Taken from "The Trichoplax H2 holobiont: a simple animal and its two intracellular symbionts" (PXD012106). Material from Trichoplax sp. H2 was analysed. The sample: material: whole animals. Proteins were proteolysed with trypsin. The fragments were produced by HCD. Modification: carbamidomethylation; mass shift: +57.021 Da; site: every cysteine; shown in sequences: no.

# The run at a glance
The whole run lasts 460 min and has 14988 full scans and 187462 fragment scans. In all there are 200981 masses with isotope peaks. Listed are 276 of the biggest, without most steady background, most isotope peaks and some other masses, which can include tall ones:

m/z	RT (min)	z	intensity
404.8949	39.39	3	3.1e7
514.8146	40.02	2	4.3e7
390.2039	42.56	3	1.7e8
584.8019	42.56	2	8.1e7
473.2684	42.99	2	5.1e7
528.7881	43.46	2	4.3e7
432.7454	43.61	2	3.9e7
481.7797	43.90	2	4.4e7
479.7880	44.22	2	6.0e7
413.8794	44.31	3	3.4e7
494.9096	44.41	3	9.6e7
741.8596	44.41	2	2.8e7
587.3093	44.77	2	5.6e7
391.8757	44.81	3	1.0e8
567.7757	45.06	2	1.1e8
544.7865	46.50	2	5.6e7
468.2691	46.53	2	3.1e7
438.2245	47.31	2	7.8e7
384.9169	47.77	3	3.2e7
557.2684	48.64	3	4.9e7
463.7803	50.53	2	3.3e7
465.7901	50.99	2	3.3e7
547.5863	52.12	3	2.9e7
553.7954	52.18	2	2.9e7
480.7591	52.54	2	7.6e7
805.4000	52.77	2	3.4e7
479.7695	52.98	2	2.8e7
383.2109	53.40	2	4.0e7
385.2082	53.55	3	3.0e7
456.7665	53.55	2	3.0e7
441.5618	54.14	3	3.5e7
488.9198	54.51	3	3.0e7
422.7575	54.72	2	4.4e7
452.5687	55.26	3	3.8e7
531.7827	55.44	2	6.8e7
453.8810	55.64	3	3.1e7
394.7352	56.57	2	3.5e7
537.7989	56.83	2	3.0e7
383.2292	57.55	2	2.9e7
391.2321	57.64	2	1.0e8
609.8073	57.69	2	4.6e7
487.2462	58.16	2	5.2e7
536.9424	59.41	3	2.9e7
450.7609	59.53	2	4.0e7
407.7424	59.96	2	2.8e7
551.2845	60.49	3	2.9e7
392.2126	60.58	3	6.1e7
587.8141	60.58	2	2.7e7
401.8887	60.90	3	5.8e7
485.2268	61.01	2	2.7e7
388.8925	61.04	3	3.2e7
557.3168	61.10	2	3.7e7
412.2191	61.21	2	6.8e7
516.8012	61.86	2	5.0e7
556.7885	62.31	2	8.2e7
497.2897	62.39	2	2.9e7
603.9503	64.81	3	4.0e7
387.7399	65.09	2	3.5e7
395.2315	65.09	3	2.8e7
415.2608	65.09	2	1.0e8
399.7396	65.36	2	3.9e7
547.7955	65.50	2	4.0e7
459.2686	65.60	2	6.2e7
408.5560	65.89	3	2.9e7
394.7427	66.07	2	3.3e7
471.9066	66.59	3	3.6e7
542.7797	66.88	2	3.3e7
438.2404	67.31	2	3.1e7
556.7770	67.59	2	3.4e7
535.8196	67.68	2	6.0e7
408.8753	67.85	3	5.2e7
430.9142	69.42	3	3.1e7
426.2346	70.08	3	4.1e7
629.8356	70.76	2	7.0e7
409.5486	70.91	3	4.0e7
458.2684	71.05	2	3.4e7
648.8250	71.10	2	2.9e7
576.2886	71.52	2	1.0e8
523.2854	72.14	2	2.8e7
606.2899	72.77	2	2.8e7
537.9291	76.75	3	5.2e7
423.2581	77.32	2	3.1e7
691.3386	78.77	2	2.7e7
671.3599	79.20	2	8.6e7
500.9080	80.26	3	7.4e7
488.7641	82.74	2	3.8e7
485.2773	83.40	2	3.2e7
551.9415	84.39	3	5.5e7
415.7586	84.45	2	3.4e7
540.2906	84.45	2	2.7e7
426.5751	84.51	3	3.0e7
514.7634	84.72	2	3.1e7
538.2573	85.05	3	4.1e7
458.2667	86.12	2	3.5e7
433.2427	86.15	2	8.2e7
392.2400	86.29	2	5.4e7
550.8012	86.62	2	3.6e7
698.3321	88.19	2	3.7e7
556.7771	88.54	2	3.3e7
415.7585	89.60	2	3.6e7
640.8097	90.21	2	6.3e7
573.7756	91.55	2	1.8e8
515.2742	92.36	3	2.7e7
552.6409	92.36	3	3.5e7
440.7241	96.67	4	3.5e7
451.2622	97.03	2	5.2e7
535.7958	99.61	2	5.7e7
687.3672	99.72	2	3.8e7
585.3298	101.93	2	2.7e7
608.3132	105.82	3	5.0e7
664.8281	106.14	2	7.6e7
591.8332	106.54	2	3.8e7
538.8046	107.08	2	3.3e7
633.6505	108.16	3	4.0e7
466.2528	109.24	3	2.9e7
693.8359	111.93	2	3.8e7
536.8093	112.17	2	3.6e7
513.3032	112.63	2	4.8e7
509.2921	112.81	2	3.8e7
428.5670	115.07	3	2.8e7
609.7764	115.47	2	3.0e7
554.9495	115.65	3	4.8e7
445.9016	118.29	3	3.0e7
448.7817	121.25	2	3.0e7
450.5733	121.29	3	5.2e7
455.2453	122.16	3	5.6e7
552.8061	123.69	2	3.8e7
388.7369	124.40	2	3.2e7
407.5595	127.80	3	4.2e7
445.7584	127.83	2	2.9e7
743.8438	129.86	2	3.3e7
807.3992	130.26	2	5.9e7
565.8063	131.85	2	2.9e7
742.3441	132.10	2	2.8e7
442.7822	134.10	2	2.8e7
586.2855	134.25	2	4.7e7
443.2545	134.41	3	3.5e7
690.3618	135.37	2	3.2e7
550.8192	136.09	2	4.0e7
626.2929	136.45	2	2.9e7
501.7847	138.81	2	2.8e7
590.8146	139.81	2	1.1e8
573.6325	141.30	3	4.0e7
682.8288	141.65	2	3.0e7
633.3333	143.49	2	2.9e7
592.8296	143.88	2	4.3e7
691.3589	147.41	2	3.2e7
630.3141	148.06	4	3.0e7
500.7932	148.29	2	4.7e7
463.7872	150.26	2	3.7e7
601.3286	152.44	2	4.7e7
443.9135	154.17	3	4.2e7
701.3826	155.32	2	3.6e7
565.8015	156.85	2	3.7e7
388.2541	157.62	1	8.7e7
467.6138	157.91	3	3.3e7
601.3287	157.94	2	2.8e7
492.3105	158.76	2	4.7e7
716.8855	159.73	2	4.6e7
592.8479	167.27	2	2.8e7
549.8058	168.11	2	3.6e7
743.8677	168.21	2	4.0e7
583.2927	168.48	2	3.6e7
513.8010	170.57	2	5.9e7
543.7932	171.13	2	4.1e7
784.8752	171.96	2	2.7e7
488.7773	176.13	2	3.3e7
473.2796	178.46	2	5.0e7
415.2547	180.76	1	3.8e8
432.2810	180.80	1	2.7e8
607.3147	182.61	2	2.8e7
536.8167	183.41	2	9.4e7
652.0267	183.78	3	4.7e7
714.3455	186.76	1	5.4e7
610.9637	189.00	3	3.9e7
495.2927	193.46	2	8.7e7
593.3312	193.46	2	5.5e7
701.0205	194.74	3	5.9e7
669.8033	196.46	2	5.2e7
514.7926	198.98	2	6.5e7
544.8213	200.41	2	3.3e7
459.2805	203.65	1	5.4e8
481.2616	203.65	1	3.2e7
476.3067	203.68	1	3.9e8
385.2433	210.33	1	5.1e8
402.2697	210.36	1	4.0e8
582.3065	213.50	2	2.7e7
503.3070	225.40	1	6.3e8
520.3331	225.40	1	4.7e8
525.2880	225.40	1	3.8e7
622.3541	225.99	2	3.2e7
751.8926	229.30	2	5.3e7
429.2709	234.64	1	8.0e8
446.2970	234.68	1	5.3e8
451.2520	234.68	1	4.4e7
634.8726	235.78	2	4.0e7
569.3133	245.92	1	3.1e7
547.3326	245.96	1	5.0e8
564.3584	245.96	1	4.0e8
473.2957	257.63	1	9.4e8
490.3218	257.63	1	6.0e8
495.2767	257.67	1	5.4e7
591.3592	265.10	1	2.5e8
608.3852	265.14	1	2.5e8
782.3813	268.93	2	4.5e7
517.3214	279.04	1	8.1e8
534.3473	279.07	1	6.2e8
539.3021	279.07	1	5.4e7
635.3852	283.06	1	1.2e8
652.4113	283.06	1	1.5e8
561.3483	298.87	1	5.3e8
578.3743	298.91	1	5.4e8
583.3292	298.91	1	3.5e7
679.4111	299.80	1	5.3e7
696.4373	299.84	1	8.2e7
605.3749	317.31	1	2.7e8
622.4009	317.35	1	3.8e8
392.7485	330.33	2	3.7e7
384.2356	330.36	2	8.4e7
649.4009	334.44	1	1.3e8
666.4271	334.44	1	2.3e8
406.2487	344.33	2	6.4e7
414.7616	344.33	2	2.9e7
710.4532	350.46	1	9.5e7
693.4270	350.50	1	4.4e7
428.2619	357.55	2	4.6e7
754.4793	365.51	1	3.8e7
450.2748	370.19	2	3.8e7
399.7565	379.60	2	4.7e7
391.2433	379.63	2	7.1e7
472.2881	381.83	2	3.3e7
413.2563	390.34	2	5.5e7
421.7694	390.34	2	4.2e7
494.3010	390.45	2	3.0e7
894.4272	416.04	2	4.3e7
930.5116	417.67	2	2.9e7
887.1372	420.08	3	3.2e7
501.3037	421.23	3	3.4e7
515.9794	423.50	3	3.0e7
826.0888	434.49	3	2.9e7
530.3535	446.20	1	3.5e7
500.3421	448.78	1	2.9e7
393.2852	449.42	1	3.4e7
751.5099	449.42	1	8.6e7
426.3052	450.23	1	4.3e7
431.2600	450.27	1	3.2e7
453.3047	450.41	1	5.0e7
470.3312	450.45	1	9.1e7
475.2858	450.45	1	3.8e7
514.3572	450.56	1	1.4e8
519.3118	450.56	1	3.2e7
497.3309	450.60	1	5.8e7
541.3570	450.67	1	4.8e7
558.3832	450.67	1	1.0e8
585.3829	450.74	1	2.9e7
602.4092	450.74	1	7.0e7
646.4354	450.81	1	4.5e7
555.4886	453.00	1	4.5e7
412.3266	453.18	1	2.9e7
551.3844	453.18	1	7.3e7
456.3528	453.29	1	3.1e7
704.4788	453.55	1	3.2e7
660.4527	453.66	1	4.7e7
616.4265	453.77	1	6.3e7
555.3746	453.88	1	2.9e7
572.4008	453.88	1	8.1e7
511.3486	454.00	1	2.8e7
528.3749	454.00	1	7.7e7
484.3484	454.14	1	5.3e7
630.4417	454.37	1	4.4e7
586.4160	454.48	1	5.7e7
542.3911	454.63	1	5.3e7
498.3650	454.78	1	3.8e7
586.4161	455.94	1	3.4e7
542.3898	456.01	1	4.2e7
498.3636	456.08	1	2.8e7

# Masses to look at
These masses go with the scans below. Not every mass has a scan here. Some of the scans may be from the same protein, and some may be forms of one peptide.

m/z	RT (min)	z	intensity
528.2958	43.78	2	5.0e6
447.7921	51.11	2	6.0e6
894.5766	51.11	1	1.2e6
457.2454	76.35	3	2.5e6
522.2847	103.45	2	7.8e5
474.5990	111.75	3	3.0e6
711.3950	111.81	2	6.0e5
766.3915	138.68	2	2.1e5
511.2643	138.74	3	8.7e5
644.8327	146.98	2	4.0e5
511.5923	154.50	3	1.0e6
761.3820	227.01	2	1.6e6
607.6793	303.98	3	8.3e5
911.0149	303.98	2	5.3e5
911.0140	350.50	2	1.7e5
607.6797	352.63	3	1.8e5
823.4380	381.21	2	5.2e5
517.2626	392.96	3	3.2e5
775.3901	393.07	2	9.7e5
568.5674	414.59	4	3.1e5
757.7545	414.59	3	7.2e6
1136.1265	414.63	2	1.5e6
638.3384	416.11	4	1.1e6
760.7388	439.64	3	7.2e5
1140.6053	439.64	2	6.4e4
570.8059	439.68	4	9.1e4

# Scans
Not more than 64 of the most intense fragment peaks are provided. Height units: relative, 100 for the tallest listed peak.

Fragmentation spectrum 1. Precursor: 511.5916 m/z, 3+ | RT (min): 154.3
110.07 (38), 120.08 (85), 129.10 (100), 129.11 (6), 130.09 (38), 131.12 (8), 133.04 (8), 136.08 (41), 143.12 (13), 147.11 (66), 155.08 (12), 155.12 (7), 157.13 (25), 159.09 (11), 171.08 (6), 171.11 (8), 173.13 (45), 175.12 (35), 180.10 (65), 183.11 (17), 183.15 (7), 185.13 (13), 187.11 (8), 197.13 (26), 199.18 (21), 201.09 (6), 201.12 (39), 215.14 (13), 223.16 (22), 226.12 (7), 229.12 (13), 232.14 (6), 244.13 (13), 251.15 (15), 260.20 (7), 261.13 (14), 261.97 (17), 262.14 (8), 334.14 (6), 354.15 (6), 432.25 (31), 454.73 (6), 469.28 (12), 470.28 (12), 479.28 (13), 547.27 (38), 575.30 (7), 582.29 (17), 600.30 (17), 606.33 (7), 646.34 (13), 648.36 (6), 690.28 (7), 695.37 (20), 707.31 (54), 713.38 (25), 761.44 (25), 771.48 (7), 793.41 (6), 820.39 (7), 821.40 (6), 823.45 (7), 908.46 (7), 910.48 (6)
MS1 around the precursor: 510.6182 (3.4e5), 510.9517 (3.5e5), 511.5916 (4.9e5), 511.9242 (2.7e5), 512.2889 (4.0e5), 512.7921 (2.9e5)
Fragment annotation: {"y1 +K": 147.11, "y2 +D": 262.14, "y4 +GL": 432.25, "y5 +N[+0.9840]": 547.27, "y6 +C": 707.31, "y6 2+": 354.15, "y7 +L": 820.39, "b2 +DK": 244.13, "b6": 600.30, "b7 +L": 713.38, "y1-H2O": 129.10, "y1-NH3": 130.09, "y6-NH3": 690.28, "b2-H2O": 226.12, "b6-H2O": 582.29, "b7-H2O": 695.37, "immonium C(cam)": 133.04}
Peptide candidates: {"DKTPTGLLCN[+0.9840]GLDK": "confident, 98%"}
Source protein: Peroxisomal bifunctional enzyme (TRIADDRAFT_63801, B3RQJ3, Trichoplax adhaerens)

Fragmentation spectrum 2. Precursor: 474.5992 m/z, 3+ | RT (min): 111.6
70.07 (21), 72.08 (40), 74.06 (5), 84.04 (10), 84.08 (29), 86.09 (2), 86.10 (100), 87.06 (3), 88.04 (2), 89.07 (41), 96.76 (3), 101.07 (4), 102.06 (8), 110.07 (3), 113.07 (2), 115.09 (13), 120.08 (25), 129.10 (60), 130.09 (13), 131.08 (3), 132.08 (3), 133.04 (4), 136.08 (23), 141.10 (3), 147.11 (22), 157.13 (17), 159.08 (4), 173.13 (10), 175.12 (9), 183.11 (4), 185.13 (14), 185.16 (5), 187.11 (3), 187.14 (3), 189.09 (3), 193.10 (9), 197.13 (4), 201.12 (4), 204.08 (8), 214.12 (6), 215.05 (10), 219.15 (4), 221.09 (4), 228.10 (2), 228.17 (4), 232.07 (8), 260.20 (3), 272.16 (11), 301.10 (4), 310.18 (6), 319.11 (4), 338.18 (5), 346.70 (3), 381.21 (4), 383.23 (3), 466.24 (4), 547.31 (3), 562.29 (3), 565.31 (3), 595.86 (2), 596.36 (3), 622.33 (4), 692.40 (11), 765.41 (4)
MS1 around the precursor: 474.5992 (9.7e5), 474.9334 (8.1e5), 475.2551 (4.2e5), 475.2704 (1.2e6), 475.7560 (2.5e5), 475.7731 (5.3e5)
Fragment annotation: {"y1 +K": 147.11, "y1 2+": 74.06, "y2 +Y": 310.18, "y3 +A": 381.21, "y6 +PTL": 692.40, "y6 2+": 346.70, "y11 2+": 595.86, "b2 +AC": 232.07, "b3 +S": 319.11, "y1-H2O": 129.10, "y1-NH3": 130.09, "b3-H2O": 301.10, "a2": 204.08, "int. SA-CO": 131.08, "int. AL-CO": 157.13, "int. SA": 159.08, "int. AL": 185.13, "int. VK": 228.17, "int. SAL": 272.16, "int. PTLA": 383.23, "immonium P": 70.07, "immonium V": 72.08, "immonium K-NH3": 84.08, "immonium L/I": 86.10, "immonium C(cam)": 133.04, "immonium Y": 136.08, "y11 2+ 13C": 596.36}
Peptide candidates: {"ACSALVKPTLAYK": "confident, 99%"}
Source protein: Peroxisomal bifunctional enzyme (TRIADDRAFT_63801, B3RQJ3, Trichoplax adhaerens)

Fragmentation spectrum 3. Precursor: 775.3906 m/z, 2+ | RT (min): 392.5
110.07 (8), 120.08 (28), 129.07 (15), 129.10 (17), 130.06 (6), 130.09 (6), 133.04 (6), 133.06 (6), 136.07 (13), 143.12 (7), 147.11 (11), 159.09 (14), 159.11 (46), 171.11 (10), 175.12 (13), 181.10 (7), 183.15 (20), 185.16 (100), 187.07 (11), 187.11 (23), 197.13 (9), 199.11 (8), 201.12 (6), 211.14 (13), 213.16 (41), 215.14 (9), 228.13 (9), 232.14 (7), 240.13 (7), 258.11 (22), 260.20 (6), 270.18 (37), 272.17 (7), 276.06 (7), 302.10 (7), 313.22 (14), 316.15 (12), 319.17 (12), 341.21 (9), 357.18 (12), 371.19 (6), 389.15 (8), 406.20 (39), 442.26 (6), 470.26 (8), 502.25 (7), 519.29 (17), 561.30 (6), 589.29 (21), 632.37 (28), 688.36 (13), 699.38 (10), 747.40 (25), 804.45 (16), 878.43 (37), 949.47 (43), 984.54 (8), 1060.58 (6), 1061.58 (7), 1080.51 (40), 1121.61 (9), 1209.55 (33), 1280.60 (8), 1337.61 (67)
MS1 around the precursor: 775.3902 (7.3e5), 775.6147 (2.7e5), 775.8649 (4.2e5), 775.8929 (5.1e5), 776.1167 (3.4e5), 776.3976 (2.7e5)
Fragment annotation: {"y1 +R": 175.12, "y2 +G": 232.14, "y3 +S": 319.17, "y4 +S": 406.20, "y5 +I": 519.29, "y6 +L": 632.37, "y7 +D": 747.40, "y8 +M": 878.43, "y9 +A": 949.47, "y10 +M": 1080.51, "y11 +E": 1209.55, "y12 +A": 1280.60, "y13 +G": 1337.61, "b2 +LV": 213.16, "b3 +G": 270.18, "b4 +A": 341.21, "b5 +E": 470.26, "y5-NH3": 502.25, "a2": 185.16, "a4": 313.22, "a5": 442.26, "int. GA": 129.07, "int. IS": 201.12, "int. VGA": 228.13, "int. GAE": 258.11, "int. VGAE": 357.18, "int. GAEM": 389.15}
Peptide candidates: {"LVGAEMAMDLISSGR": "confident, 99%"}
Source protein: Peroxisomal bifunctional enzyme (TRIADDRAFT_63801, B3RQJ3, Trichoplax adhaerens)

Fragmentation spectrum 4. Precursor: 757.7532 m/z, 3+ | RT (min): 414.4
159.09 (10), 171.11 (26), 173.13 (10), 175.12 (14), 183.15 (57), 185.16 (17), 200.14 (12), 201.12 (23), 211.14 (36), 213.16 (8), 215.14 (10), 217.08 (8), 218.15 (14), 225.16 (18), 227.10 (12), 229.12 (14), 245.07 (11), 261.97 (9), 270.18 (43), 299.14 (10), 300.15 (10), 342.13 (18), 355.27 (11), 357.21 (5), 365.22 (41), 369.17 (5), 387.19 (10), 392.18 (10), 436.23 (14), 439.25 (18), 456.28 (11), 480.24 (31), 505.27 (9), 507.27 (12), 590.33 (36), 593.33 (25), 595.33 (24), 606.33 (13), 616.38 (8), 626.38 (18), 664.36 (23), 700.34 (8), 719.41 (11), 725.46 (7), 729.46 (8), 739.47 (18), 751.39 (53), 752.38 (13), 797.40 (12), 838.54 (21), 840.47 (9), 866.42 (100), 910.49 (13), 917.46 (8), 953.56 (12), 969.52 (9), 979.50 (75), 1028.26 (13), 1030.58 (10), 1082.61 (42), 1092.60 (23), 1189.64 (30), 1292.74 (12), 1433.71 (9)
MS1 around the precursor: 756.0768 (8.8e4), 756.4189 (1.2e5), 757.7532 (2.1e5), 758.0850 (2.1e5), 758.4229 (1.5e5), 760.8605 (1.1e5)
Fragment annotation: {"y2 +AK": 218.15, "y3 +F": 365.22, "y4 +D": 480.24, "y5 +I": 593.33, "y6 +A": 664.36, "y7 +S": 751.39, "y8 +D": 866.42, "y9 +L": 979.50, "y11 +PL": 1189.64, "y11 2+": 595.33, "y13 +DE": 1433.71, "b2 +IG": 171.11, "b3 +V": 270.18, "b6 +IDK": 626.38, "b7 +I": 739.47, "b8 +V": 838.54, "b9 +D": 953.56, "b10 +E": 1082.61, "b11 2+ +P": 590.33, "b12 +L": 1292.74, "y2-H2O": 200.14, "y2-NH3": 201.12, "int. PL-CO": 183.15, "int. VI-CO": 185.16, "int. PL": 211.14, "int. VI": 213.16, "int. DE-CO": 217.08, "int. EP": 227.10, "int. ID": 229.12, "int. DE": 245.07, "int. AID": 300.15, "int. DEP": 342.13, "int. IDK": 357.21, "int. LDSA": 387.19, "int. PLLD": 439.25, "int. VIDK": 456.28}
Peptide candidates: {"IGVIDKIVDEPLLDSAIDFAK": "confident, 99%"}
Source protein: Peroxisomal bifunctional enzyme (TRIADDRAFT_63801, B3RQJ3, Trichoplax adhaerens)

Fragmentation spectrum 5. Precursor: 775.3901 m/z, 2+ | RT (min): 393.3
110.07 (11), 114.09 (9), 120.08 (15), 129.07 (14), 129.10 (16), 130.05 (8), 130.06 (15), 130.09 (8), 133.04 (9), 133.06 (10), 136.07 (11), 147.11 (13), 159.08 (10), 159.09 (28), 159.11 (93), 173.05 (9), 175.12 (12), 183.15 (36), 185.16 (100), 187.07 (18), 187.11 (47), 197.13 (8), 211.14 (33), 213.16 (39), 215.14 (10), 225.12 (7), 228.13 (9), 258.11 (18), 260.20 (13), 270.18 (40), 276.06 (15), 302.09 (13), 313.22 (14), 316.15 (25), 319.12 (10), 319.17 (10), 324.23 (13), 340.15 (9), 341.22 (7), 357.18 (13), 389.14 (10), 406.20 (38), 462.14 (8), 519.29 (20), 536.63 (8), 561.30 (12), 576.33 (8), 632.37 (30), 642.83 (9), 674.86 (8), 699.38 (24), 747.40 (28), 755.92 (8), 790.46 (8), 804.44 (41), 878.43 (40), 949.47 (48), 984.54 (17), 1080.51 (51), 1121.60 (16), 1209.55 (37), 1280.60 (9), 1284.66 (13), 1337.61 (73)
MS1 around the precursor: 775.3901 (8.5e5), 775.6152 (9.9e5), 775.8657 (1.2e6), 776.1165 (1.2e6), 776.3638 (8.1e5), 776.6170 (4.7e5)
Same precursor as scan 3. Shared peaks include that scan's y5, y6, y7, y8, y9, y10, y11 and y13.
Fragment annotation: {"y1 +R": 175.12, "y3 +SG": 319.17, "y4 +S": 406.20, "y5 +I": 519.29, "y6 +L": 632.37, "y7 +D": 747.40, "y8 +M": 878.43, "y9 +A": 949.47, "y10 +M": 1080.51, "y11 +E": 1209.55, "y13 +GA": 1337.61, "b2 +LV": 213.16, "b3 +G": 270.18, "b4 +A": 341.22, "a2": 185.16, "a4": 313.22, "int. GA": 129.07, "int. VGA": 228.13, "int. GAE": 258.11, "int. VGAE": 357.18, "int. GAEM": 389.14}
Peptide candidates: {"LVGAEMAMDLISSGR": "confident, 99%"}
Source protein: Peroxisomal bifunctional enzyme (TRIADDRAFT_63801, B3RQJ3, Trichoplax adhaerens)

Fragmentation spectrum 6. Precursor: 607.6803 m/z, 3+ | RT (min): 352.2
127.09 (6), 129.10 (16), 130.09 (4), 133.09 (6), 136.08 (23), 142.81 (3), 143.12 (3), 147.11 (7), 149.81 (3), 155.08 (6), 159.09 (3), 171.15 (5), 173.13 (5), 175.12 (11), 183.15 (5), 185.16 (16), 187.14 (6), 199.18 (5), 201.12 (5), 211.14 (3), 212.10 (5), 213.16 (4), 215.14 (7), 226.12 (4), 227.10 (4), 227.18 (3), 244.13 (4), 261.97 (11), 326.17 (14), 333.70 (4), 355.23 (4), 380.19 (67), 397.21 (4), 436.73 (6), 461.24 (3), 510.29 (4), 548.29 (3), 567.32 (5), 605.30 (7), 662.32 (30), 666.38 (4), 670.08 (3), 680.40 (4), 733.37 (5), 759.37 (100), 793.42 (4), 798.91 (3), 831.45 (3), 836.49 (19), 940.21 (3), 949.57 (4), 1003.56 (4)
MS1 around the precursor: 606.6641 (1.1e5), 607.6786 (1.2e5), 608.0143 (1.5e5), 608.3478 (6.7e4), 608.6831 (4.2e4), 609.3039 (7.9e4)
Fragment annotation: {"y1 +R": 175.12, "y4 +GTQ": 461.24, "y6 +GS": 605.30, "y7 +G": 662.32, "y8 +P": 759.37, "y8 2+": 380.19, "y9 2+ +L": 436.73, "b7": 666.38, "b9 +LG": 836.49, "b10 +I": 949.57, "a2": 129.10, "int. PG-CO": 127.09, "int. PG": 155.08, "int. LP-CO": 183.15, "int. IL-CO": 199.18, "int. LP": 211.14, "int. PGG": 212.10, "int. PE": 227.10, "int. IL": 227.18, "int. PEV": 326.17, "int. ALGI": 355.23, "int. GLPE": 397.21, "int. PEVAL": 510.29, "int. PEVALG": 567.32}
Peptide candidates: {"VGLPEVALGILPGGSGTQR": "confident, 98%"}
Source protein: Peroxisomal bifunctional enzyme (TRIADDRAFT_63801, B3RQJ3, Trichoplax adhaerens)

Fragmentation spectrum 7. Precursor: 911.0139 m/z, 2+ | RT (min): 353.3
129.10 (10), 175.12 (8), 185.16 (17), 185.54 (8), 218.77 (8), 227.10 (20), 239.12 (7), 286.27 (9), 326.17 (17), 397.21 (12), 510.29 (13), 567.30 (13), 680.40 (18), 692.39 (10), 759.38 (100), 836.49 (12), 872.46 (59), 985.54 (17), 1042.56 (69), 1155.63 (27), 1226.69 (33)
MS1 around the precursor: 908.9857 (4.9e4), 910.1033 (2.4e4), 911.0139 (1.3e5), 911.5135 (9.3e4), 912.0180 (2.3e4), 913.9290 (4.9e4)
The same neutral mass as scan 6, in a different charge state. The peaks in common include that scan's b9, y1 and y8.
Fragment annotation: {"y1 +R": 175.12, "y8": 759.38, "y9 +L": 872.46, "y10 +I": 985.54, "y11 +G": 1042.56, "y12 +L": 1155.63, "y13 +A": 1226.69, "b9": 836.49, "a2": 129.10, "int. PE": 227.10, "int. PEV": 326.17, "int. GLPE": 397.21, "int. PEVAL": 510.29}
Peptide candidates: {"VGLPEVALGILPGGSGTQR": "probable, 90%"}
Source protein: Peroxisomal bifunctional enzyme (TRIADDRAFT_63801, B3RQJ3, Trichoplax adhaerens)

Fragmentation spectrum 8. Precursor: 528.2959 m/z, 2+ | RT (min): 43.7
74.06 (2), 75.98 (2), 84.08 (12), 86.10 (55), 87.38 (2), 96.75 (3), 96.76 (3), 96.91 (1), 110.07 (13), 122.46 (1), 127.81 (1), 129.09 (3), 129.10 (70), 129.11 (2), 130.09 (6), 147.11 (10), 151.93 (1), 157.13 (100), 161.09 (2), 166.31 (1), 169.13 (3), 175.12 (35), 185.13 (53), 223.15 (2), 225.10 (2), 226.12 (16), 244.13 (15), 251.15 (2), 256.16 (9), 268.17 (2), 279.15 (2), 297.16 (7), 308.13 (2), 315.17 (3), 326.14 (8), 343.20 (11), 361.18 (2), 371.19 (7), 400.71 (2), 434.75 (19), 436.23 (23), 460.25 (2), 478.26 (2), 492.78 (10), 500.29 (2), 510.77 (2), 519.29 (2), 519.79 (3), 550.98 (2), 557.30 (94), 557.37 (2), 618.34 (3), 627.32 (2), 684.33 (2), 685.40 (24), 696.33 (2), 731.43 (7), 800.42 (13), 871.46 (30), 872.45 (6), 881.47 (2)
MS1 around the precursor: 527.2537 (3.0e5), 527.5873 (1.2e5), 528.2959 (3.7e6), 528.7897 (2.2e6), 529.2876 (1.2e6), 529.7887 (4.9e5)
Fragment annotation: {"y1 +R": 175.12, "y3 +AD": 361.18, "y4 +V": 460.25, "y5 +P": 557.30, "y5 2+": 279.15, "y6 +K": 685.40, "y6 2+": 343.20, "y7 +D": 800.42, "y7 2+": 400.71, "y8 +A": 871.46, "y8 2+": 436.23, "y9 2+ +I": 492.78, "b2 +AI": 185.13, "b3 +A": 256.16, "b4 +D": 371.19, "b9": 881.47, "a2": 157.13, "prec-H2O 2+": 519.29, "prec-NH3 2+": 519.79, "int. DK": 244.13, "int. PVA": 268.17, "int. ADK": 315.17, "immonium K-NH3": 84.08, "immonium L/I": 86.10, "immonium R": 129.11}
Peptide candidates: {"AIADKPVADR": "confident, 99%"}
Source protein: Peroxisomal bifunctional enzyme (TRIADDRAFT_63801, B3RQJ3, Trichoplax adhaerens)
Probable second peptide in the scan: TSHIEQTIK [z=2] - y1 147.11, b3 326.14, y5 618.34, b6 696.33, y6 731.43

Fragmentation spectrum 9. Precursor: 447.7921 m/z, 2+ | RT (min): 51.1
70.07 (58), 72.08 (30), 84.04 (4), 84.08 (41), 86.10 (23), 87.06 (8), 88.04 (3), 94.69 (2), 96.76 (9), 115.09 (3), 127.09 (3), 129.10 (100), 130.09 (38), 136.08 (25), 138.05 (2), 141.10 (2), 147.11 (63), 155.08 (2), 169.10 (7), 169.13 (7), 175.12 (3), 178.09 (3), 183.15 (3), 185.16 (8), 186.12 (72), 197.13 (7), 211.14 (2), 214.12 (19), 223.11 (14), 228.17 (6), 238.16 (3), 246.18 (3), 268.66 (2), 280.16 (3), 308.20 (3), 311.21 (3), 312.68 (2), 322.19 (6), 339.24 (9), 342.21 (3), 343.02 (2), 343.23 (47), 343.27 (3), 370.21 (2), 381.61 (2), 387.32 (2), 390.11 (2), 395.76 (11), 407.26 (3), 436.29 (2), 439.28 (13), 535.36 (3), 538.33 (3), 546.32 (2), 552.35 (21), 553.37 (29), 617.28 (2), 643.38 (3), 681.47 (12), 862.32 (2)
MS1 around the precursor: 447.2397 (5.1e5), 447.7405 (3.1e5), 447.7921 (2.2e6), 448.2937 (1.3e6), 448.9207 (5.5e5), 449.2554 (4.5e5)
Fragment annotation: {"y1 +K": 147.11, "y2 +V": 246.18, "y3 +P": 343.23, "y5 +PI": 553.37, "y6 +K": 681.47, "b2 +NV": 214.12, "b3 +K": 342.21, "b5 +PI": 552.35, "y1-H2O": 129.10, "y1-NH3": 130.09, "y2-H2O": 228.17, "a1": 87.06, "a2": 186.12, "prec-NH3 2+": 439.28, "int. PV-CO": 169.13, "int. PI-CO": 183.15, "int. PV": 197.13, "int. PI": 211.14, "int. PIP": 308.20, "int. KPI": 339.24, "int. PIPV": 407.26, "int. KPIP": 436.29, "immonium P": 70.07, "immonium V": 72.08, "immonium K-NH3": 84.08, "immonium L/I": 86.10}
Peptide candidates: {"NVKPIPVK": "confident, 98%"}
Source protein: Peroxisomal bifunctional enzyme (TRIADDRAFT_63801, B3RQJ3, Trichoplax adhaerens)

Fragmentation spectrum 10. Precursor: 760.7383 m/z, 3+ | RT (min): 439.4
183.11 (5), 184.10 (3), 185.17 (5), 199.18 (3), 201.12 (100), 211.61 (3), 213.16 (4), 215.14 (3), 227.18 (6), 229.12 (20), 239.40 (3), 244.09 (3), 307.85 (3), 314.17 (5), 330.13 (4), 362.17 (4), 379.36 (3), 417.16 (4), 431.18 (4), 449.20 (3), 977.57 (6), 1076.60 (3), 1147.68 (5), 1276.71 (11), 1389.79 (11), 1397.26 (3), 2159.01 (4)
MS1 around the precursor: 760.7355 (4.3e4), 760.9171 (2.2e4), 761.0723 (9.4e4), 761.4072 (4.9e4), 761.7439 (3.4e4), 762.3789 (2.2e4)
Fragment annotation: {"y8": 977.57, "y10 +AV": 1147.68, "y11 +E": 1276.71, "y12 +I": 1389.79, "b2 +DL": 229.12, "b4 +SD": 431.18, "a2": 201.12, "int. VI-CO": 185.17, "int. VI": 213.16, "int. DVD": 330.13, "int. VDF": 362.17, "int. SDVD": 417.16}
Peptide candidates: {"DLSDVDFVIEAVFEALEIKK": "probable, 90%"}
Source protein: Peroxisomal bifunctional enzyme (TRIADDRAFT_63801, B3RQJ3, Trichoplax adhaerens)

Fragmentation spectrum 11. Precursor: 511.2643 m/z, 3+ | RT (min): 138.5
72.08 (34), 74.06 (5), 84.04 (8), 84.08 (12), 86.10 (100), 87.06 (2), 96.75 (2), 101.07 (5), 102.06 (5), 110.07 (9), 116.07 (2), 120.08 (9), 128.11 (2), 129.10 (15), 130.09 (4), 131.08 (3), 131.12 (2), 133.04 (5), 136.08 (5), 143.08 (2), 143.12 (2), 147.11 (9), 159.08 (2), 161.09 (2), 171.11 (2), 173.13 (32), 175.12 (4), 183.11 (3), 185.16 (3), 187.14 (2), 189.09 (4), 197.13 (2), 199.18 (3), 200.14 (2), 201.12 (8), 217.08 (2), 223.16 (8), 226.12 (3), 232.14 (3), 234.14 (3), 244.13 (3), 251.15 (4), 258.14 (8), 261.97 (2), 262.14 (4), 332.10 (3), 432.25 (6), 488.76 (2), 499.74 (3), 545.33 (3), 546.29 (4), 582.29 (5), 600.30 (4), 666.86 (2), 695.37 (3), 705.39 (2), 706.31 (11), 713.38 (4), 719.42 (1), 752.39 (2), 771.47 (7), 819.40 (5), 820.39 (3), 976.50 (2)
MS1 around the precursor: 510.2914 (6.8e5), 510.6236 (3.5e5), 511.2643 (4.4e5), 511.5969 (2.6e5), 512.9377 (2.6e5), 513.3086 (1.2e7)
Compared with scan 1, the neutral mass is about 0.98 Da lighter. The peaks in common include scan 1's b2, b6, b7, y1, y2 and y4. Moved by the same mass: that scan's y5 to 546.29, y6 to 706.31, y7 to 819.40.
Fragment annotation: {"y1 +K": 147.11, "y1 2+": 74.06, "y2 +D": 262.14, "y4 +GL": 432.25, "y5 +N": 546.29, "y6 +C": 706.31, "y7 +L": 819.40, "b2 +DK": 244.13, "b6": 600.30, "b7 +L": 713.38, "y1-H2O": 129.10, "y1-NH3": 130.09, "b2-H2O": 226.12, "b6-H2O": 582.29, "b7-H2O": 695.37, "int. TG-CO": 131.08, "int. GL-CO": 143.12, "int. TG": 159.08, "int. GL": 171.11, "int. CNG": 332.10, "immonium K-NH3": 84.08, "immonium L/I": 86.10, "immonium N": 87.06, "immonium C(cam)": 133.04}
Peptide candidates: {"DKTPTGLLCNGLDK": "confident, 99%"}
Source protein: Peroxisomal bifunctional enzyme (TRIADDRAFT_63801, B3RQJ3, Trichoplax adhaerens)

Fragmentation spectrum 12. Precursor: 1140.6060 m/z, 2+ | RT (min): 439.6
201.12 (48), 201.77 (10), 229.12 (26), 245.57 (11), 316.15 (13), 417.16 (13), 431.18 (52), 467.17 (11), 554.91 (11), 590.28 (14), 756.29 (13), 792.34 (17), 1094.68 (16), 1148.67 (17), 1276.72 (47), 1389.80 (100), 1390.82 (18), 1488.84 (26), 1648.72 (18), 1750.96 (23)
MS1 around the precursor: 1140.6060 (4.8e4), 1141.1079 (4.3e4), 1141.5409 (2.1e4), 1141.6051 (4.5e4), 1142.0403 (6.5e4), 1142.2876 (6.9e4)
Same neutral mass as scan 10, in a different charge state and at about the same time. Recurring here: that scan's b2, b4, y11 and y12.
Fragment annotation: {"y11": 1276.72, "y12 +I": 1389.80, "y13 +V": 1488.84, "y15 +DF": 1750.96, "b2 +DL": 229.12, "b3 +S": 316.15, "b4 +D": 431.18, "b7 +VDF": 792.34, "a2": 201.12, "int. SDVD": 417.16}
Peptide candidates: {"DLSDVDFVIEAVFEALEIKK": "probable, 90%"}
Source protein: Peroxisomal bifunctional enzyme (TRIADDRAFT_63801, B3RQJ3, Trichoplax adhaerens)

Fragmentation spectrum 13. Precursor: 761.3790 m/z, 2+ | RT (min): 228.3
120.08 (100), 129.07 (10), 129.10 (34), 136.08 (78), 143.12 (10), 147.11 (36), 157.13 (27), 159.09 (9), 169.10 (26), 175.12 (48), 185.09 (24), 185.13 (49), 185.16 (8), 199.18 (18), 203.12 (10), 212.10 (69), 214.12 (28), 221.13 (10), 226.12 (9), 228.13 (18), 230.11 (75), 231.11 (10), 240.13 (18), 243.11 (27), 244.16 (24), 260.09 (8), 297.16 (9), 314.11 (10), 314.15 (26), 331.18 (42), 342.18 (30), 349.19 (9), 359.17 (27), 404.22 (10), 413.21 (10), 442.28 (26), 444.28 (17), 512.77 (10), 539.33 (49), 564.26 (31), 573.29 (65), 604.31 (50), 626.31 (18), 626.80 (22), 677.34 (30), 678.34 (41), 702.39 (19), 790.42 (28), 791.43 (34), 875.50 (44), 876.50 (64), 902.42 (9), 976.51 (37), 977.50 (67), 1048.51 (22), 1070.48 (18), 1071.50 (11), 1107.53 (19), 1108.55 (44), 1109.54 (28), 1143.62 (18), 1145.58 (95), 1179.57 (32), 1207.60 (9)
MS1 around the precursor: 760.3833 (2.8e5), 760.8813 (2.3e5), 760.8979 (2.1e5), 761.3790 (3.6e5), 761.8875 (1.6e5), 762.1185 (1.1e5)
Fragment annotation: {"y1 +K": 147.11, "y2 +P": 244.16, "y9": 977.50, "y11 +PA": 1145.58, "y11 2+": 573.29, "b2 +GA": 129.07, "b3 +T": 230.11, "y1-H2O": 129.10, "b3-H2O": 212.10, "b4-H2O": 359.17, "int. PAG": 226.12, "int. PAGA": 297.16, "immonium F": 120.08}
Peptide candidates: {"GATFPAGADITEFPK": "probable, 90%"}
Source protein: Peroxisomal bifunctional enzyme (TRIADDRAFT_63801, B3RQJ3, Trichoplax adhaerens)
Probable second peptide in the scan: VNQAMWLLCTGAR [z=2] - y1 175.12, b2 214.12, b3 342.18, y4 404.22, b4 413.21, y5 564.26, y6 677.34, y7 790.42, y8 976.51

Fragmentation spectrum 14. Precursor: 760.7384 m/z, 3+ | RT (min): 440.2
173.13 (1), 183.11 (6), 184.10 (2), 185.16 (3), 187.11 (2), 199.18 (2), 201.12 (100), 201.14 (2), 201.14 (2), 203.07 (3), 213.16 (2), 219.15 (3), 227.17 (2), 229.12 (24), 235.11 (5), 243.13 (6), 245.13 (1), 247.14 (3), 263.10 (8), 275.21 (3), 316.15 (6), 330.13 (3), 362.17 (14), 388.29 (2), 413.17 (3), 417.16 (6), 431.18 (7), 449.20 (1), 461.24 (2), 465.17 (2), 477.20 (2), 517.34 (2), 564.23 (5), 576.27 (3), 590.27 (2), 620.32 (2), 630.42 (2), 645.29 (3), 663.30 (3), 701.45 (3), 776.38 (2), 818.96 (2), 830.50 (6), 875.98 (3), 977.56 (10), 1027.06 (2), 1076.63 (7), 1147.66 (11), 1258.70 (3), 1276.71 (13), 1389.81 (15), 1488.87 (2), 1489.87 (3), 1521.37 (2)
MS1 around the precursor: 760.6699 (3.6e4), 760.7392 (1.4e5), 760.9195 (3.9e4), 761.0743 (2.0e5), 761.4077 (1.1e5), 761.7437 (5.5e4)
The same precursor as scan 10. The peaks in common include that scan's b2, b4, y8, y10, y11 and y12.
Fragment annotation: {"y2 +KK": 275.21, "y3 +I": 388.29, "y4 +E": 517.34, "y5 +L": 630.42, "y6 +A": 701.45, "y7 +E": 830.50, "y8 +F": 977.56, "y9 +V": 1076.63, "y10 +A": 1147.66, "y11 +E": 1276.71, "y12 +I": 1389.81, "y13 +V": 1488.87, "y15 2+ +DF": 875.98, "b2 +DL": 229.12, "b3 +S": 316.15, "b4 +D": 431.18, "y11-H2O": 1258.70, "b4-H2O": 413.17, "a2": 201.12, "int. VI-CO": 185.16, "int. SD": 203.07, "int. VI": 213.16, "int. FV-CO": 219.15, "int. DF-CO": 235.11, "int. IE": 243.13, "int. FV": 247.14, "int. DF": 263.10, "int. DVD": 330.13, "int. VDF": 362.17, "int. SDVD": 417.16, "int. VDFV": 461.24, "int. DVDF": 477.20, "y13 13C": 1489.87}
Peptide candidates: {"DLSDVDFVIEAVFEALEIKK": "confident, 99%"}
Source protein: Peroxisomal bifunctional enzyme (TRIADDRAFT_63801, B3RQJ3, Trichoplax adhaerens)

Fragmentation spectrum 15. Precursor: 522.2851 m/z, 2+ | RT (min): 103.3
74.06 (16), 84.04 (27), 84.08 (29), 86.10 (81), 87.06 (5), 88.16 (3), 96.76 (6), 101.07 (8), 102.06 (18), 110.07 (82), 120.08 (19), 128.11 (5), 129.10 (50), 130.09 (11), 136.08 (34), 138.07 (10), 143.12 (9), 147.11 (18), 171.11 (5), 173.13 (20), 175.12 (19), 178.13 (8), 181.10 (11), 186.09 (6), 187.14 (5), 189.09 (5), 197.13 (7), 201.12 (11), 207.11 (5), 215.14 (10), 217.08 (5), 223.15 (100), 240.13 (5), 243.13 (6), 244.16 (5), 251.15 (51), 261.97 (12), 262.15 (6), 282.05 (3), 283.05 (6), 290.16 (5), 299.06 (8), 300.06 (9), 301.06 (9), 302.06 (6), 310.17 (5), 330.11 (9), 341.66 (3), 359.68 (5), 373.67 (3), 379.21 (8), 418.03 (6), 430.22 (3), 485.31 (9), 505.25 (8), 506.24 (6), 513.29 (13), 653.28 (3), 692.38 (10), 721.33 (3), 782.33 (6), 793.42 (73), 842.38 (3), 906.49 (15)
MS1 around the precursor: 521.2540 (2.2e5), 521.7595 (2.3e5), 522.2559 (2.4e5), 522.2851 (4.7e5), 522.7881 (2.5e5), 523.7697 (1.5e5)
Fragment annotation: {"y1 +R": 175.12, "y3 +GF": 379.21, "y6 +ALE": 692.38, "y7 +T": 793.42, "y8 +I": 906.49, "b2 +HI": 251.15, "a2": 223.15, "int. IT-CO": 187.14, "int. IT-H2O": 197.13, "int. IT": 215.14, "int. LE": 243.13, "immonium T": 74.06, "immonium E-H2O": 84.04, "immonium L/I": 86.10, "immonium E": 102.06, "immonium H": 110.07, "immonium F": 120.08}
Peptide candidates: {"HITALEGFR": "confident, 98%"}
Source protein: Peroxisomal bifunctional enzyme (TRIADDRAFT_63801, B3RQJ3, Trichoplax adhaerens)

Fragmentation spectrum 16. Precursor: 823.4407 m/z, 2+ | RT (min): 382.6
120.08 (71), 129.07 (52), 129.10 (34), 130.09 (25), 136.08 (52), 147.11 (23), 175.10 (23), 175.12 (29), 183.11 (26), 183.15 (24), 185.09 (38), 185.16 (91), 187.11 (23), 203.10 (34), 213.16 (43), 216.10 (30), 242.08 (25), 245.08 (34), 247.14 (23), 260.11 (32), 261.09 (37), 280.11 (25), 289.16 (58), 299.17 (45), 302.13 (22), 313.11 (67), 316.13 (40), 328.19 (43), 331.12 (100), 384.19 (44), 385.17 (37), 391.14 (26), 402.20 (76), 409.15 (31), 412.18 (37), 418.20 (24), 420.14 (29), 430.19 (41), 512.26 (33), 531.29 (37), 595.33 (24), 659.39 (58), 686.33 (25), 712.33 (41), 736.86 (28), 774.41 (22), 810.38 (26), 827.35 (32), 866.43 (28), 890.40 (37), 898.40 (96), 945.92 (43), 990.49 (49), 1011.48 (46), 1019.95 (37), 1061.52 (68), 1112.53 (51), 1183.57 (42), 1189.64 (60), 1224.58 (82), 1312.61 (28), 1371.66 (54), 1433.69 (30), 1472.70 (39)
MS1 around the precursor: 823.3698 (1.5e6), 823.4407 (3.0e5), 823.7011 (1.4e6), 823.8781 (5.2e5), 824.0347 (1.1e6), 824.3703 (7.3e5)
Compared with scan 4, this peptide measures about 625.37 Da lighter. The peaks in common include that scan's y8, y11 and y11 2+. Moved by the same mass: scan 4's b8 to 213.16 (b2 here), b9 to 328.19 (b3 here).
Fragment annotation: {"y1 +K": 147.11, "y8": 866.43, "y11 +PLL": 1189.64, "y11 2+": 595.33, "b2 +IV": 213.16, "b3 +D": 328.19, "y1-H2O": 129.10, "y1-NH3": 130.09, "a2": 185.16, "immonium F": 120.08}
Peptide candidates: {"IVDEPLLDSAIDFAK": "probable, 90%"}
Source protein: Peroxisomal bifunctional enzyme (TRIADDRAFT_63801, B3RQJ3, Trichoplax adhaerens)
Probable second peptide in the scan: AGSDVMQCFTFYASEDKLENR [z=3] - b2 129.07, y1 175.12, b3 216.10, y2 289.16, b4 331.12, y3 418.20, b5 430.19, y4 531.29, y5 659.39, y6 774.41, y8 990.49, y9 1061.52, y10 1224.58, y11 1371.66, y12 1472.70

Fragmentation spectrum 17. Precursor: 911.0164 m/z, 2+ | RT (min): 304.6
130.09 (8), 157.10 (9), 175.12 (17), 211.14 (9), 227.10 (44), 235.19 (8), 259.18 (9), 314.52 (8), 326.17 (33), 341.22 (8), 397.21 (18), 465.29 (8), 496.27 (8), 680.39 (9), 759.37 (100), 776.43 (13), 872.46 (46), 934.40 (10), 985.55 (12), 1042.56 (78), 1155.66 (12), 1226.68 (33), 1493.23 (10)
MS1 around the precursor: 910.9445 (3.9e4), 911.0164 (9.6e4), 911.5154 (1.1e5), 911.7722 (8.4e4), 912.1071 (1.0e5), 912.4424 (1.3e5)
The same precursor as scan 7, but 49 min earlier. Shared peaks include scan 7's y1, y8, y9, y10, y11 and y13.
Fragment annotation: {"y1 +R": 175.12, "y8": 759.37, "y9 +L": 872.46, "y10 +I": 985.55, "y11 +G": 1042.56, "y12 +L": 1155.66, "y13 +A": 1226.68, "y16 2+ +PEV": 776.43, "b2 +VG": 157.10, "b5 +LPE": 496.27, "int. LP": 211.14, "int. PE": 227.10, "int. PEV": 326.17, "int. VALG": 341.22, "int. GLPE": 397.21}
Peptide candidates: {"VGLPEVALGILPGGSGTQR": "confident, 99%"}
Source protein: Peroxisomal bifunctional enzyme (TRIADDRAFT_63801, B3RQJ3, Trichoplax adhaerens)

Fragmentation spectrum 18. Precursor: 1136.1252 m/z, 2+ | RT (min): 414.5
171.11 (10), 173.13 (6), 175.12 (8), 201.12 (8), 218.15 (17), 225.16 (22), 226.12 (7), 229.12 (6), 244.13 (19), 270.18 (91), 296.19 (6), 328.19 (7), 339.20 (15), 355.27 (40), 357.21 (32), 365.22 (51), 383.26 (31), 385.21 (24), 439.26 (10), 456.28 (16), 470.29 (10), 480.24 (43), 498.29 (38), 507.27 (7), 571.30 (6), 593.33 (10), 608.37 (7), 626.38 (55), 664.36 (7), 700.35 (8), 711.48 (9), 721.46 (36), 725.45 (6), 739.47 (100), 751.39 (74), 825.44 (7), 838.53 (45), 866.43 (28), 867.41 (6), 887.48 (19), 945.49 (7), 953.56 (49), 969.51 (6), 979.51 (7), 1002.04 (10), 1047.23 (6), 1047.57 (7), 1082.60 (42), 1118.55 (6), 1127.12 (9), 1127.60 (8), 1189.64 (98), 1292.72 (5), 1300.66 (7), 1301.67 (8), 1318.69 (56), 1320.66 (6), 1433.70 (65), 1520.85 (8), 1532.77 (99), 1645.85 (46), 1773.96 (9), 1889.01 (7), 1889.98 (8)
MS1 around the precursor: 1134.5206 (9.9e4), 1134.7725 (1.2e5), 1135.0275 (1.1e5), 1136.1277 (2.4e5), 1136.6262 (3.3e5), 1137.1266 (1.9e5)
Same neutral mass as scan 4, at another charge and at about the same time. Recurring here: scan 4's y4, y5, y6, y7, y8, y9, y11 and y13.
Fragment annotation: {"y2 +AK": 218.15, "y3 +F": 365.22, "y4 +D": 480.24, "y5 +I": 593.33, "y6 +A": 664.36, "y7 +S": 751.39, "y8 +D": 866.43, "y9 +L": 979.51, "y11 +PL": 1189.64, "y12 +E": 1318.69, "y13 +D": 1433.70, "y14 +V": 1532.77, "y15 +I": 1645.85, "y16 +K": 1773.96, "y16 2+": 887.48, "b2 +IG": 171.11, "b3 +V": 270.18, "b4 +I": 383.26, "b5 +D": 498.29, "b6 +K": 626.38, "b7 +I": 739.47, "b8 +V": 838.53, "b9 +D": 953.56, "b10 +E": 1082.60, "b14": 1520.85, "y2-NH3": 201.12, "y12-H2O": 1300.66, "b6-H2O": 608.37, "b7-H2O": 721.46, "a4": 355.27, "a5": 470.29, "a7": 711.48, "prec-H2O 2+": 1127.12, "prec-NH3 2+": 1127.60, "int. ID": 229.12, "int. DK": 244.13, "int. VID": 328.19, "int. IDK": 357.21, "int. GVID": 385.21, "int. PLLD": 439.26, "int. VIDK": 456.28, "y12-H2O 13C": 1301.67}
Peptide candidates: {"IGVIDKIVDEPLLDSAIDFAK": "confident, 99%"}
Source protein: Peroxisomal bifunctional enzyme (TRIADDRAFT_63801, B3RQJ3, Trichoplax adhaerens)

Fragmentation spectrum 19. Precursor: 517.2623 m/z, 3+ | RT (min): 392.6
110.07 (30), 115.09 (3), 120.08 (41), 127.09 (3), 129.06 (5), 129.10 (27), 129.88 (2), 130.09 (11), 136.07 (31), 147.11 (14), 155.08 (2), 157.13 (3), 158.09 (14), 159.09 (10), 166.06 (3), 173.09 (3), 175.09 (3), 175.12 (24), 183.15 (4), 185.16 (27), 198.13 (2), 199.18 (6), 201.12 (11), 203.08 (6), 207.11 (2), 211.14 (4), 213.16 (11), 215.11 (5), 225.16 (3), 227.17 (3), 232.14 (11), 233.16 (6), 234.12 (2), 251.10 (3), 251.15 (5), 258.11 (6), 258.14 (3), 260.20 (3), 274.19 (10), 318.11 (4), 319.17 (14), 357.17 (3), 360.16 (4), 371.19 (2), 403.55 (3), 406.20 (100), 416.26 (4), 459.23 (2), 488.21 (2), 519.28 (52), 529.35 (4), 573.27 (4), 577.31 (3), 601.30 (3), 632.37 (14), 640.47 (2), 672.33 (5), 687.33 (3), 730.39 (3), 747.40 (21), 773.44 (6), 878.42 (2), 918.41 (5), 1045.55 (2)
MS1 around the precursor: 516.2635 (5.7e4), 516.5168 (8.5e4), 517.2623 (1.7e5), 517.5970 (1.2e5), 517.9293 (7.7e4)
Same neutral mass as scan 5, at another charge. The peaks in common include scan 5's b2, y1, y3, y4, y5, y6 and y7.
Fragment annotation: {"y1 +R": 175.12, "y2 +G": 232.14, "y3 +S": 319.17, "y4 +S": 406.20, "y5 +I": 519.28, "y6 +L": 632.37, "y7 +D": 747.40, "b2 +LV": 213.16, "b6": 601.30, "b7 +A": 672.33, "y1-NH3": 158.09, "y2-NH3": 215.11, "a2": 185.16, "int. GA": 129.06, "int. MA-CO": 175.09, "int. LI-CO": 199.18, "int. IS": 201.12, "int. MA": 203.08, "int. LI": 227.17, "int. GAE": 258.11, "int. AMD": 318.11, "int. VGAE": 357.17, "int. MDL": 360.16}
Peptide candidates: {"LVGAEMAMDLISSGR": "confident, 99%"}
Source protein: Peroxisomal bifunctional enzyme (TRIADDRAFT_63801, B3RQJ3, Trichoplax adhaerens)

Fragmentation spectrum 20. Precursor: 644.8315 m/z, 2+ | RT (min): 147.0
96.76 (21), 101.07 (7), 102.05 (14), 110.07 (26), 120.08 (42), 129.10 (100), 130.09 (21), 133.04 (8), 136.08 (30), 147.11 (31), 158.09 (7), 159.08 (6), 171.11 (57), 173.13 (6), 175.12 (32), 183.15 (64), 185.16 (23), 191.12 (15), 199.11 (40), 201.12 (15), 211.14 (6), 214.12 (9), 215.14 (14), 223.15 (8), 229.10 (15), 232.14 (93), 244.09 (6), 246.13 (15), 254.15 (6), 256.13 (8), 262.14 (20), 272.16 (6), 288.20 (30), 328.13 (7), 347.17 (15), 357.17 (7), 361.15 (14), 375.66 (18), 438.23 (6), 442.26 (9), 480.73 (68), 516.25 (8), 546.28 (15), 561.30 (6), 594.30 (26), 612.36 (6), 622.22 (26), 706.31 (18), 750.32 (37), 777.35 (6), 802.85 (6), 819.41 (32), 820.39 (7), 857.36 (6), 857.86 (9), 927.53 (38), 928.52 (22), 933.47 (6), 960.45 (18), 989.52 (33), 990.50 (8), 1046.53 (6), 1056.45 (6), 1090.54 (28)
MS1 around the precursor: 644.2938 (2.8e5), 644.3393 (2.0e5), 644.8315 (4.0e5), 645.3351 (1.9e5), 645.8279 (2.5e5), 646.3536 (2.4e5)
Compared with scan 11, this peptide measures about 243.12 Da lighter. Shared peaks include scan 11's y1, y2, y5, y6 and y7. Moved by the same mass: scan 11's b6 to 357.17 (b4 here).
Fragment annotation: {"y1 +K": 147.11, "y2 +D": 262.14, "y5 +NGL": 546.28, "y6 +C": 706.31, "y7 +L": 819.41, "y10 +TGL": 1090.54, "y11 2+ +P": 594.30, "b2 +TP": 199.11, "b4 +TG": 357.17, "y1-H2O": 129.10, "y1-NH3": 130.09, "a2": 171.11, "a3": 272.16, "int. PTG": 256.13, "immonium C(cam)": 133.04}
Peptide candidates: {"TPTGLLCNGLDK": "confident, 99%"}
Source protein: Peroxisomal bifunctional enzyme (TRIADDRAFT_63801, B3RQJ3, Trichoplax adhaerens)

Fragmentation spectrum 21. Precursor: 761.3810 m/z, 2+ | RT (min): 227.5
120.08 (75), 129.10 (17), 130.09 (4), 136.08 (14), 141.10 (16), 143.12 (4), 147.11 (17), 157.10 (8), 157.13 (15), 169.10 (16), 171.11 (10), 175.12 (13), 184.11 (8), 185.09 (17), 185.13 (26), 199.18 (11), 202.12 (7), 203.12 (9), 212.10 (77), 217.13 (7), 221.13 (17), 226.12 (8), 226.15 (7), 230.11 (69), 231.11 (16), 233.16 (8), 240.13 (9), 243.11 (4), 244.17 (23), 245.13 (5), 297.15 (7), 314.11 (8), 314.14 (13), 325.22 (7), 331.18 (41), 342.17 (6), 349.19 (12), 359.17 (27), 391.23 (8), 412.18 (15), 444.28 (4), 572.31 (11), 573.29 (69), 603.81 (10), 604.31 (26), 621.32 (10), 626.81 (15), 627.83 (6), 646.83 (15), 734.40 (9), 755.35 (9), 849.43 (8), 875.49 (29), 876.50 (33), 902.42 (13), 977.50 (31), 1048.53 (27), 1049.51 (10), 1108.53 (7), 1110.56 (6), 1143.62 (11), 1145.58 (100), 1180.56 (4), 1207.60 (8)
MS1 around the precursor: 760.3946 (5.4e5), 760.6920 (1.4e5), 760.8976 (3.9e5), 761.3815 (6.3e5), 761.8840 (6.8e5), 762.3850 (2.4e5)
Same precursor as scan 13. Recurring here: scan 13's b3, y1, y2, y9, y11 and y11 2+.
Fragment annotation: {"y1 +K": 147.11, "y2 +P": 244.17, "y3 +F": 391.23, "y5 +TE": 621.32, "y6 +I": 734.40, "y7 +D": 849.43, "y9 +GA": 977.50, "y10 +A": 1048.53, "y11 +P": 1145.58, "y11 2+": 573.29, "y12 2+ +F": 646.83, "b3 +GAT": 230.11, "y1-H2O": 129.10, "y1-NH3": 130.09, "y2-H2O": 226.15, "b3-H2O": 212.10, "b4-H2O": 359.17, "a3": 202.12, "int. PA-CO": 141.10, "int. PA": 169.10, "int. FP-CO": 217.13, "int. PAG": 226.12, "int. FP": 245.13, "int. PAGA": 297.15, "int. PAGAD": 412.18, "immonium F": 120.08}
Peptide candidates: {"GATFPAGADITEFPK": "confident, 99%"}
Source protein: Peroxisomal bifunctional enzyme (TRIADDRAFT_63801, B3RQJ3, Trichoplax adhaerens)

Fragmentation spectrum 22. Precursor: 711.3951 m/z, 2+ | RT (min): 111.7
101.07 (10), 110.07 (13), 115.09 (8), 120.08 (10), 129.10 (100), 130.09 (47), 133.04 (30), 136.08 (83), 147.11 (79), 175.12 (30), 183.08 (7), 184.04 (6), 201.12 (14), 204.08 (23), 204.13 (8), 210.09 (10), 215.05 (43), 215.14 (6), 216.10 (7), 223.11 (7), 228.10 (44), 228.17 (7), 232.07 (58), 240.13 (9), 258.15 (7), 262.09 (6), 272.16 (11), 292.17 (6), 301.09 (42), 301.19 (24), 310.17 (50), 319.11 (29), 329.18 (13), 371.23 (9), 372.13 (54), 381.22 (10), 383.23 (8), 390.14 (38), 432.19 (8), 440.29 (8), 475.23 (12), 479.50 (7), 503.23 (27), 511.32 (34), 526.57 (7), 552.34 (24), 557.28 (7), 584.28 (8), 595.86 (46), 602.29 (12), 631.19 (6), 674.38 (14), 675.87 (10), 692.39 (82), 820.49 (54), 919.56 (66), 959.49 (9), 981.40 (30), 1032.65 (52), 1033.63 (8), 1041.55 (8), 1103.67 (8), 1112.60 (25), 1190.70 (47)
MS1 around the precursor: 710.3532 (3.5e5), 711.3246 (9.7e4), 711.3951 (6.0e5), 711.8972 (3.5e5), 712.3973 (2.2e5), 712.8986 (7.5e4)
Same neutral mass as scan 2, in a different charge state and at about the same time. The peaks in common include scan 2's b2, b3, y1, y2, y3, y6 and y11 2+.
Fragment annotation: {"y1 +K": 147.11, "y2 +Y": 310.17, "y3 +A": 381.22, "y6 +PTL": 692.39, "y7 +K": 820.49, "y8 +V": 919.56, "y9 +L": 1032.65, "y10 +A": 1103.67, "y10 2+": 552.34, "y11 +S": 1190.70, "y11 2+": 595.86, "y12 2+ +C": 675.87, "b2 +AC": 232.07, "b3 +S": 319.11, "b4 +A": 390.14, "b5 +L": 503.23, "b6 +V": 602.29, "b11": 1112.60, "y1-H2O": 129.10, "y1-NH3": 130.09, "y2-H2O": 292.17, "y6-H2O": 674.38, "b3-H2O": 301.09, "b4-H2O": 372.13, "b6-H2O": 584.28, "a2": 204.08, "a5": 475.23, "int. VK": 228.17, "int. SAL": 272.16, "int. SALV": 371.23, "int. PTLA": 383.23, "int. CSAL": 432.19, "immonium C(cam)": 133.04, "immonium Y": 136.08}
Peptide candidates: {"ACSALVKPTLAYK": "confident, 99%"}
Source protein: Peroxisomal bifunctional enzyme (TRIADDRAFT_63801, B3RQJ3, Trichoplax adhaerens)

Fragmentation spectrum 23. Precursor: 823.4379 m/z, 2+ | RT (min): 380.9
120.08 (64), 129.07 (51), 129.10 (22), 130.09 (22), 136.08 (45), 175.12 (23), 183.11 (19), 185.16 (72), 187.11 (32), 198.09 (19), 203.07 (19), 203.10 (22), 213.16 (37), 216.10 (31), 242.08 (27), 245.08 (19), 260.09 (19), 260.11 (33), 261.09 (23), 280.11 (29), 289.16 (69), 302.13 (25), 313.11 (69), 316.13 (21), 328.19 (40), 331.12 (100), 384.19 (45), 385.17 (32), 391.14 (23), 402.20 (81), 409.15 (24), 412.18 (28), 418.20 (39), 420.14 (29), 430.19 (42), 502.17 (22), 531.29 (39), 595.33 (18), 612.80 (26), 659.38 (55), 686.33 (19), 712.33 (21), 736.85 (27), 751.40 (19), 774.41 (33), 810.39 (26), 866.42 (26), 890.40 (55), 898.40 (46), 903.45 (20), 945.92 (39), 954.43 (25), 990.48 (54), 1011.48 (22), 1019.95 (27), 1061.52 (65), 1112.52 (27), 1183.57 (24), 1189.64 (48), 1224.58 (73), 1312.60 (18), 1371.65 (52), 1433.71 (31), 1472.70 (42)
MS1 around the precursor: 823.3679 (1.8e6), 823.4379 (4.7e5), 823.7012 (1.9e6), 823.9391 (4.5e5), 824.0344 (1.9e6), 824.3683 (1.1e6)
The same precursor as scan 16, but 2 min earlier. Recurring here: scan 16's b2, b3, y8, y11 and y11 2+.
Fragment annotation: {"y7": 751.40, "y8 +D": 866.42, "y11 +PLL": 1189.64, "y11 2+": 595.33, "y13 +DE": 1433.71, "b2 +IV": 213.16, "b3 +D": 328.19, "y1-H2O": 129.10, "y1-NH3": 130.09, "a2": 185.16, "immonium F": 120.08}
Peptide candidates: {"IVDEPLLDSAIDFAK": "probable, 90%"}
Source protein: Peroxisomal bifunctional enzyme (TRIADDRAFT_63801, B3RQJ3, Trichoplax adhaerens)
Probable second peptide in the scan: AGSDVMQCFTFYASEDKLENR [z=3] - b2 129.07, y1 175.12, b3 216.10, y2 289.16, b4 331.12, y3 418.20, b5 430.19, y4 531.29, y5 659.38, y6 774.41, y7 903.45, y8 990.48, y9 1061.52, y10 1224.58, y11 1371.65, y12 1472.70

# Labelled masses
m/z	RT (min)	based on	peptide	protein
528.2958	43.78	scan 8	AIADKPVADR	Peroxisomal bifunctional enzyme (B3RQJ3)
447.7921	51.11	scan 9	NVKPIPVK	Peroxisomal bifunctional enzyme (B3RQJ3)
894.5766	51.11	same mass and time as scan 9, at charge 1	NVKPIPVK	Peroxisomal bifunctional enzyme (B3RQJ3)
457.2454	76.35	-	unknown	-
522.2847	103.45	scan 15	HITALEGFR	Peroxisomal bifunctional enzyme (B3RQJ3)
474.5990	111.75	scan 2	ACSALVKPTLAYK	Peroxisomal bifunctional enzyme (B3RQJ3)
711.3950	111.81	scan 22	ACSALVKPTLAYK	Peroxisomal bifunctional enzyme (B3RQJ3)
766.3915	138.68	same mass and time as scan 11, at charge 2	DKTPTGLLCNGLDK	Peroxisomal bifunctional enzyme (B3RQJ3)
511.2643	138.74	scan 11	DKTPTGLLCNGLDK	Peroxisomal bifunctional enzyme (B3RQJ3)
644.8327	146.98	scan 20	TPTGLLCNGLDK	Peroxisomal bifunctional enzyme (B3RQJ3)
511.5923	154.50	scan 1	DKTPTGLLCN[+0.9840]GLDK	Peroxisomal bifunctional enzyme (B3RQJ3)
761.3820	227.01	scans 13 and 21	GATFPAGADITEFPK	Peroxisomal bifunctional enzyme (B3RQJ3)
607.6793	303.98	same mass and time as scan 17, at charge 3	VGLPEVALGILPGGSGTQR	Peroxisomal bifunctional enzyme (B3RQJ3)
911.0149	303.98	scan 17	VGLPEVALGILPGGSGTQR	Peroxisomal bifunctional enzyme (B3RQJ3)
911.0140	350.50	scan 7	VGLPEVALGILPGGSGTQR	Peroxisomal bifunctional enzyme (B3RQJ3)
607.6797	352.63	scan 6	VGLPEVALGILPGGSGTQR	Peroxisomal bifunctional enzyme (B3RQJ3)
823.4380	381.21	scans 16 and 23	IVDEPLLDSAIDFAK	Peroxisomal bifunctional enzyme (B3RQJ3)
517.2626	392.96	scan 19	LVGAEMAMDLISSGR	Peroxisomal bifunctional enzyme (B3RQJ3)
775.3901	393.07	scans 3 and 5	LVGAEMAMDLISSGR	Peroxisomal bifunctional enzyme (B3RQJ3)
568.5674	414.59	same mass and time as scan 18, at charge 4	IGVIDKIVDEPLLDSAIDFAK	Peroxisomal bifunctional enzyme (B3RQJ3)
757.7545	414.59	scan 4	IGVIDKIVDEPLLDSAIDFAK	Peroxisomal bifunctional enzyme (B3RQJ3)
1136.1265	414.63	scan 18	IGVIDKIVDEPLLDSAIDFAK	Peroxisomal bifunctional enzyme (B3RQJ3)
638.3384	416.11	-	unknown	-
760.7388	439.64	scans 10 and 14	DLSDVDFVIEAVFEALEIKK	Peroxisomal bifunctional enzyme (B3RQJ3)
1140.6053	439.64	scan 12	DLSDVDFVIEAVFEALEIKK	Peroxisomal bifunctional enzyme (B3RQJ3)
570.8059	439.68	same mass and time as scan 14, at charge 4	DLSDVDFVIEAVFEALEIKK	Peroxisomal bifunctional enzyme (B3RQJ3)

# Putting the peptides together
- Scans 1, 2, 3, 4, 5, 6, 7, 8, 9, 10, 11, 12, 13, 14, 15, 16, 17, 18, 19, 20, 21, 22 and 23: 12 peptides of Peroxisomal bifunctional enzyme (TRIADDRAFT_63801, B3RQJ3, Trichoplax adhaerens). These scans cover residues 44-58, 66-79, 114-132, 136-190, 249-256 and 318-350 of its 689 residues.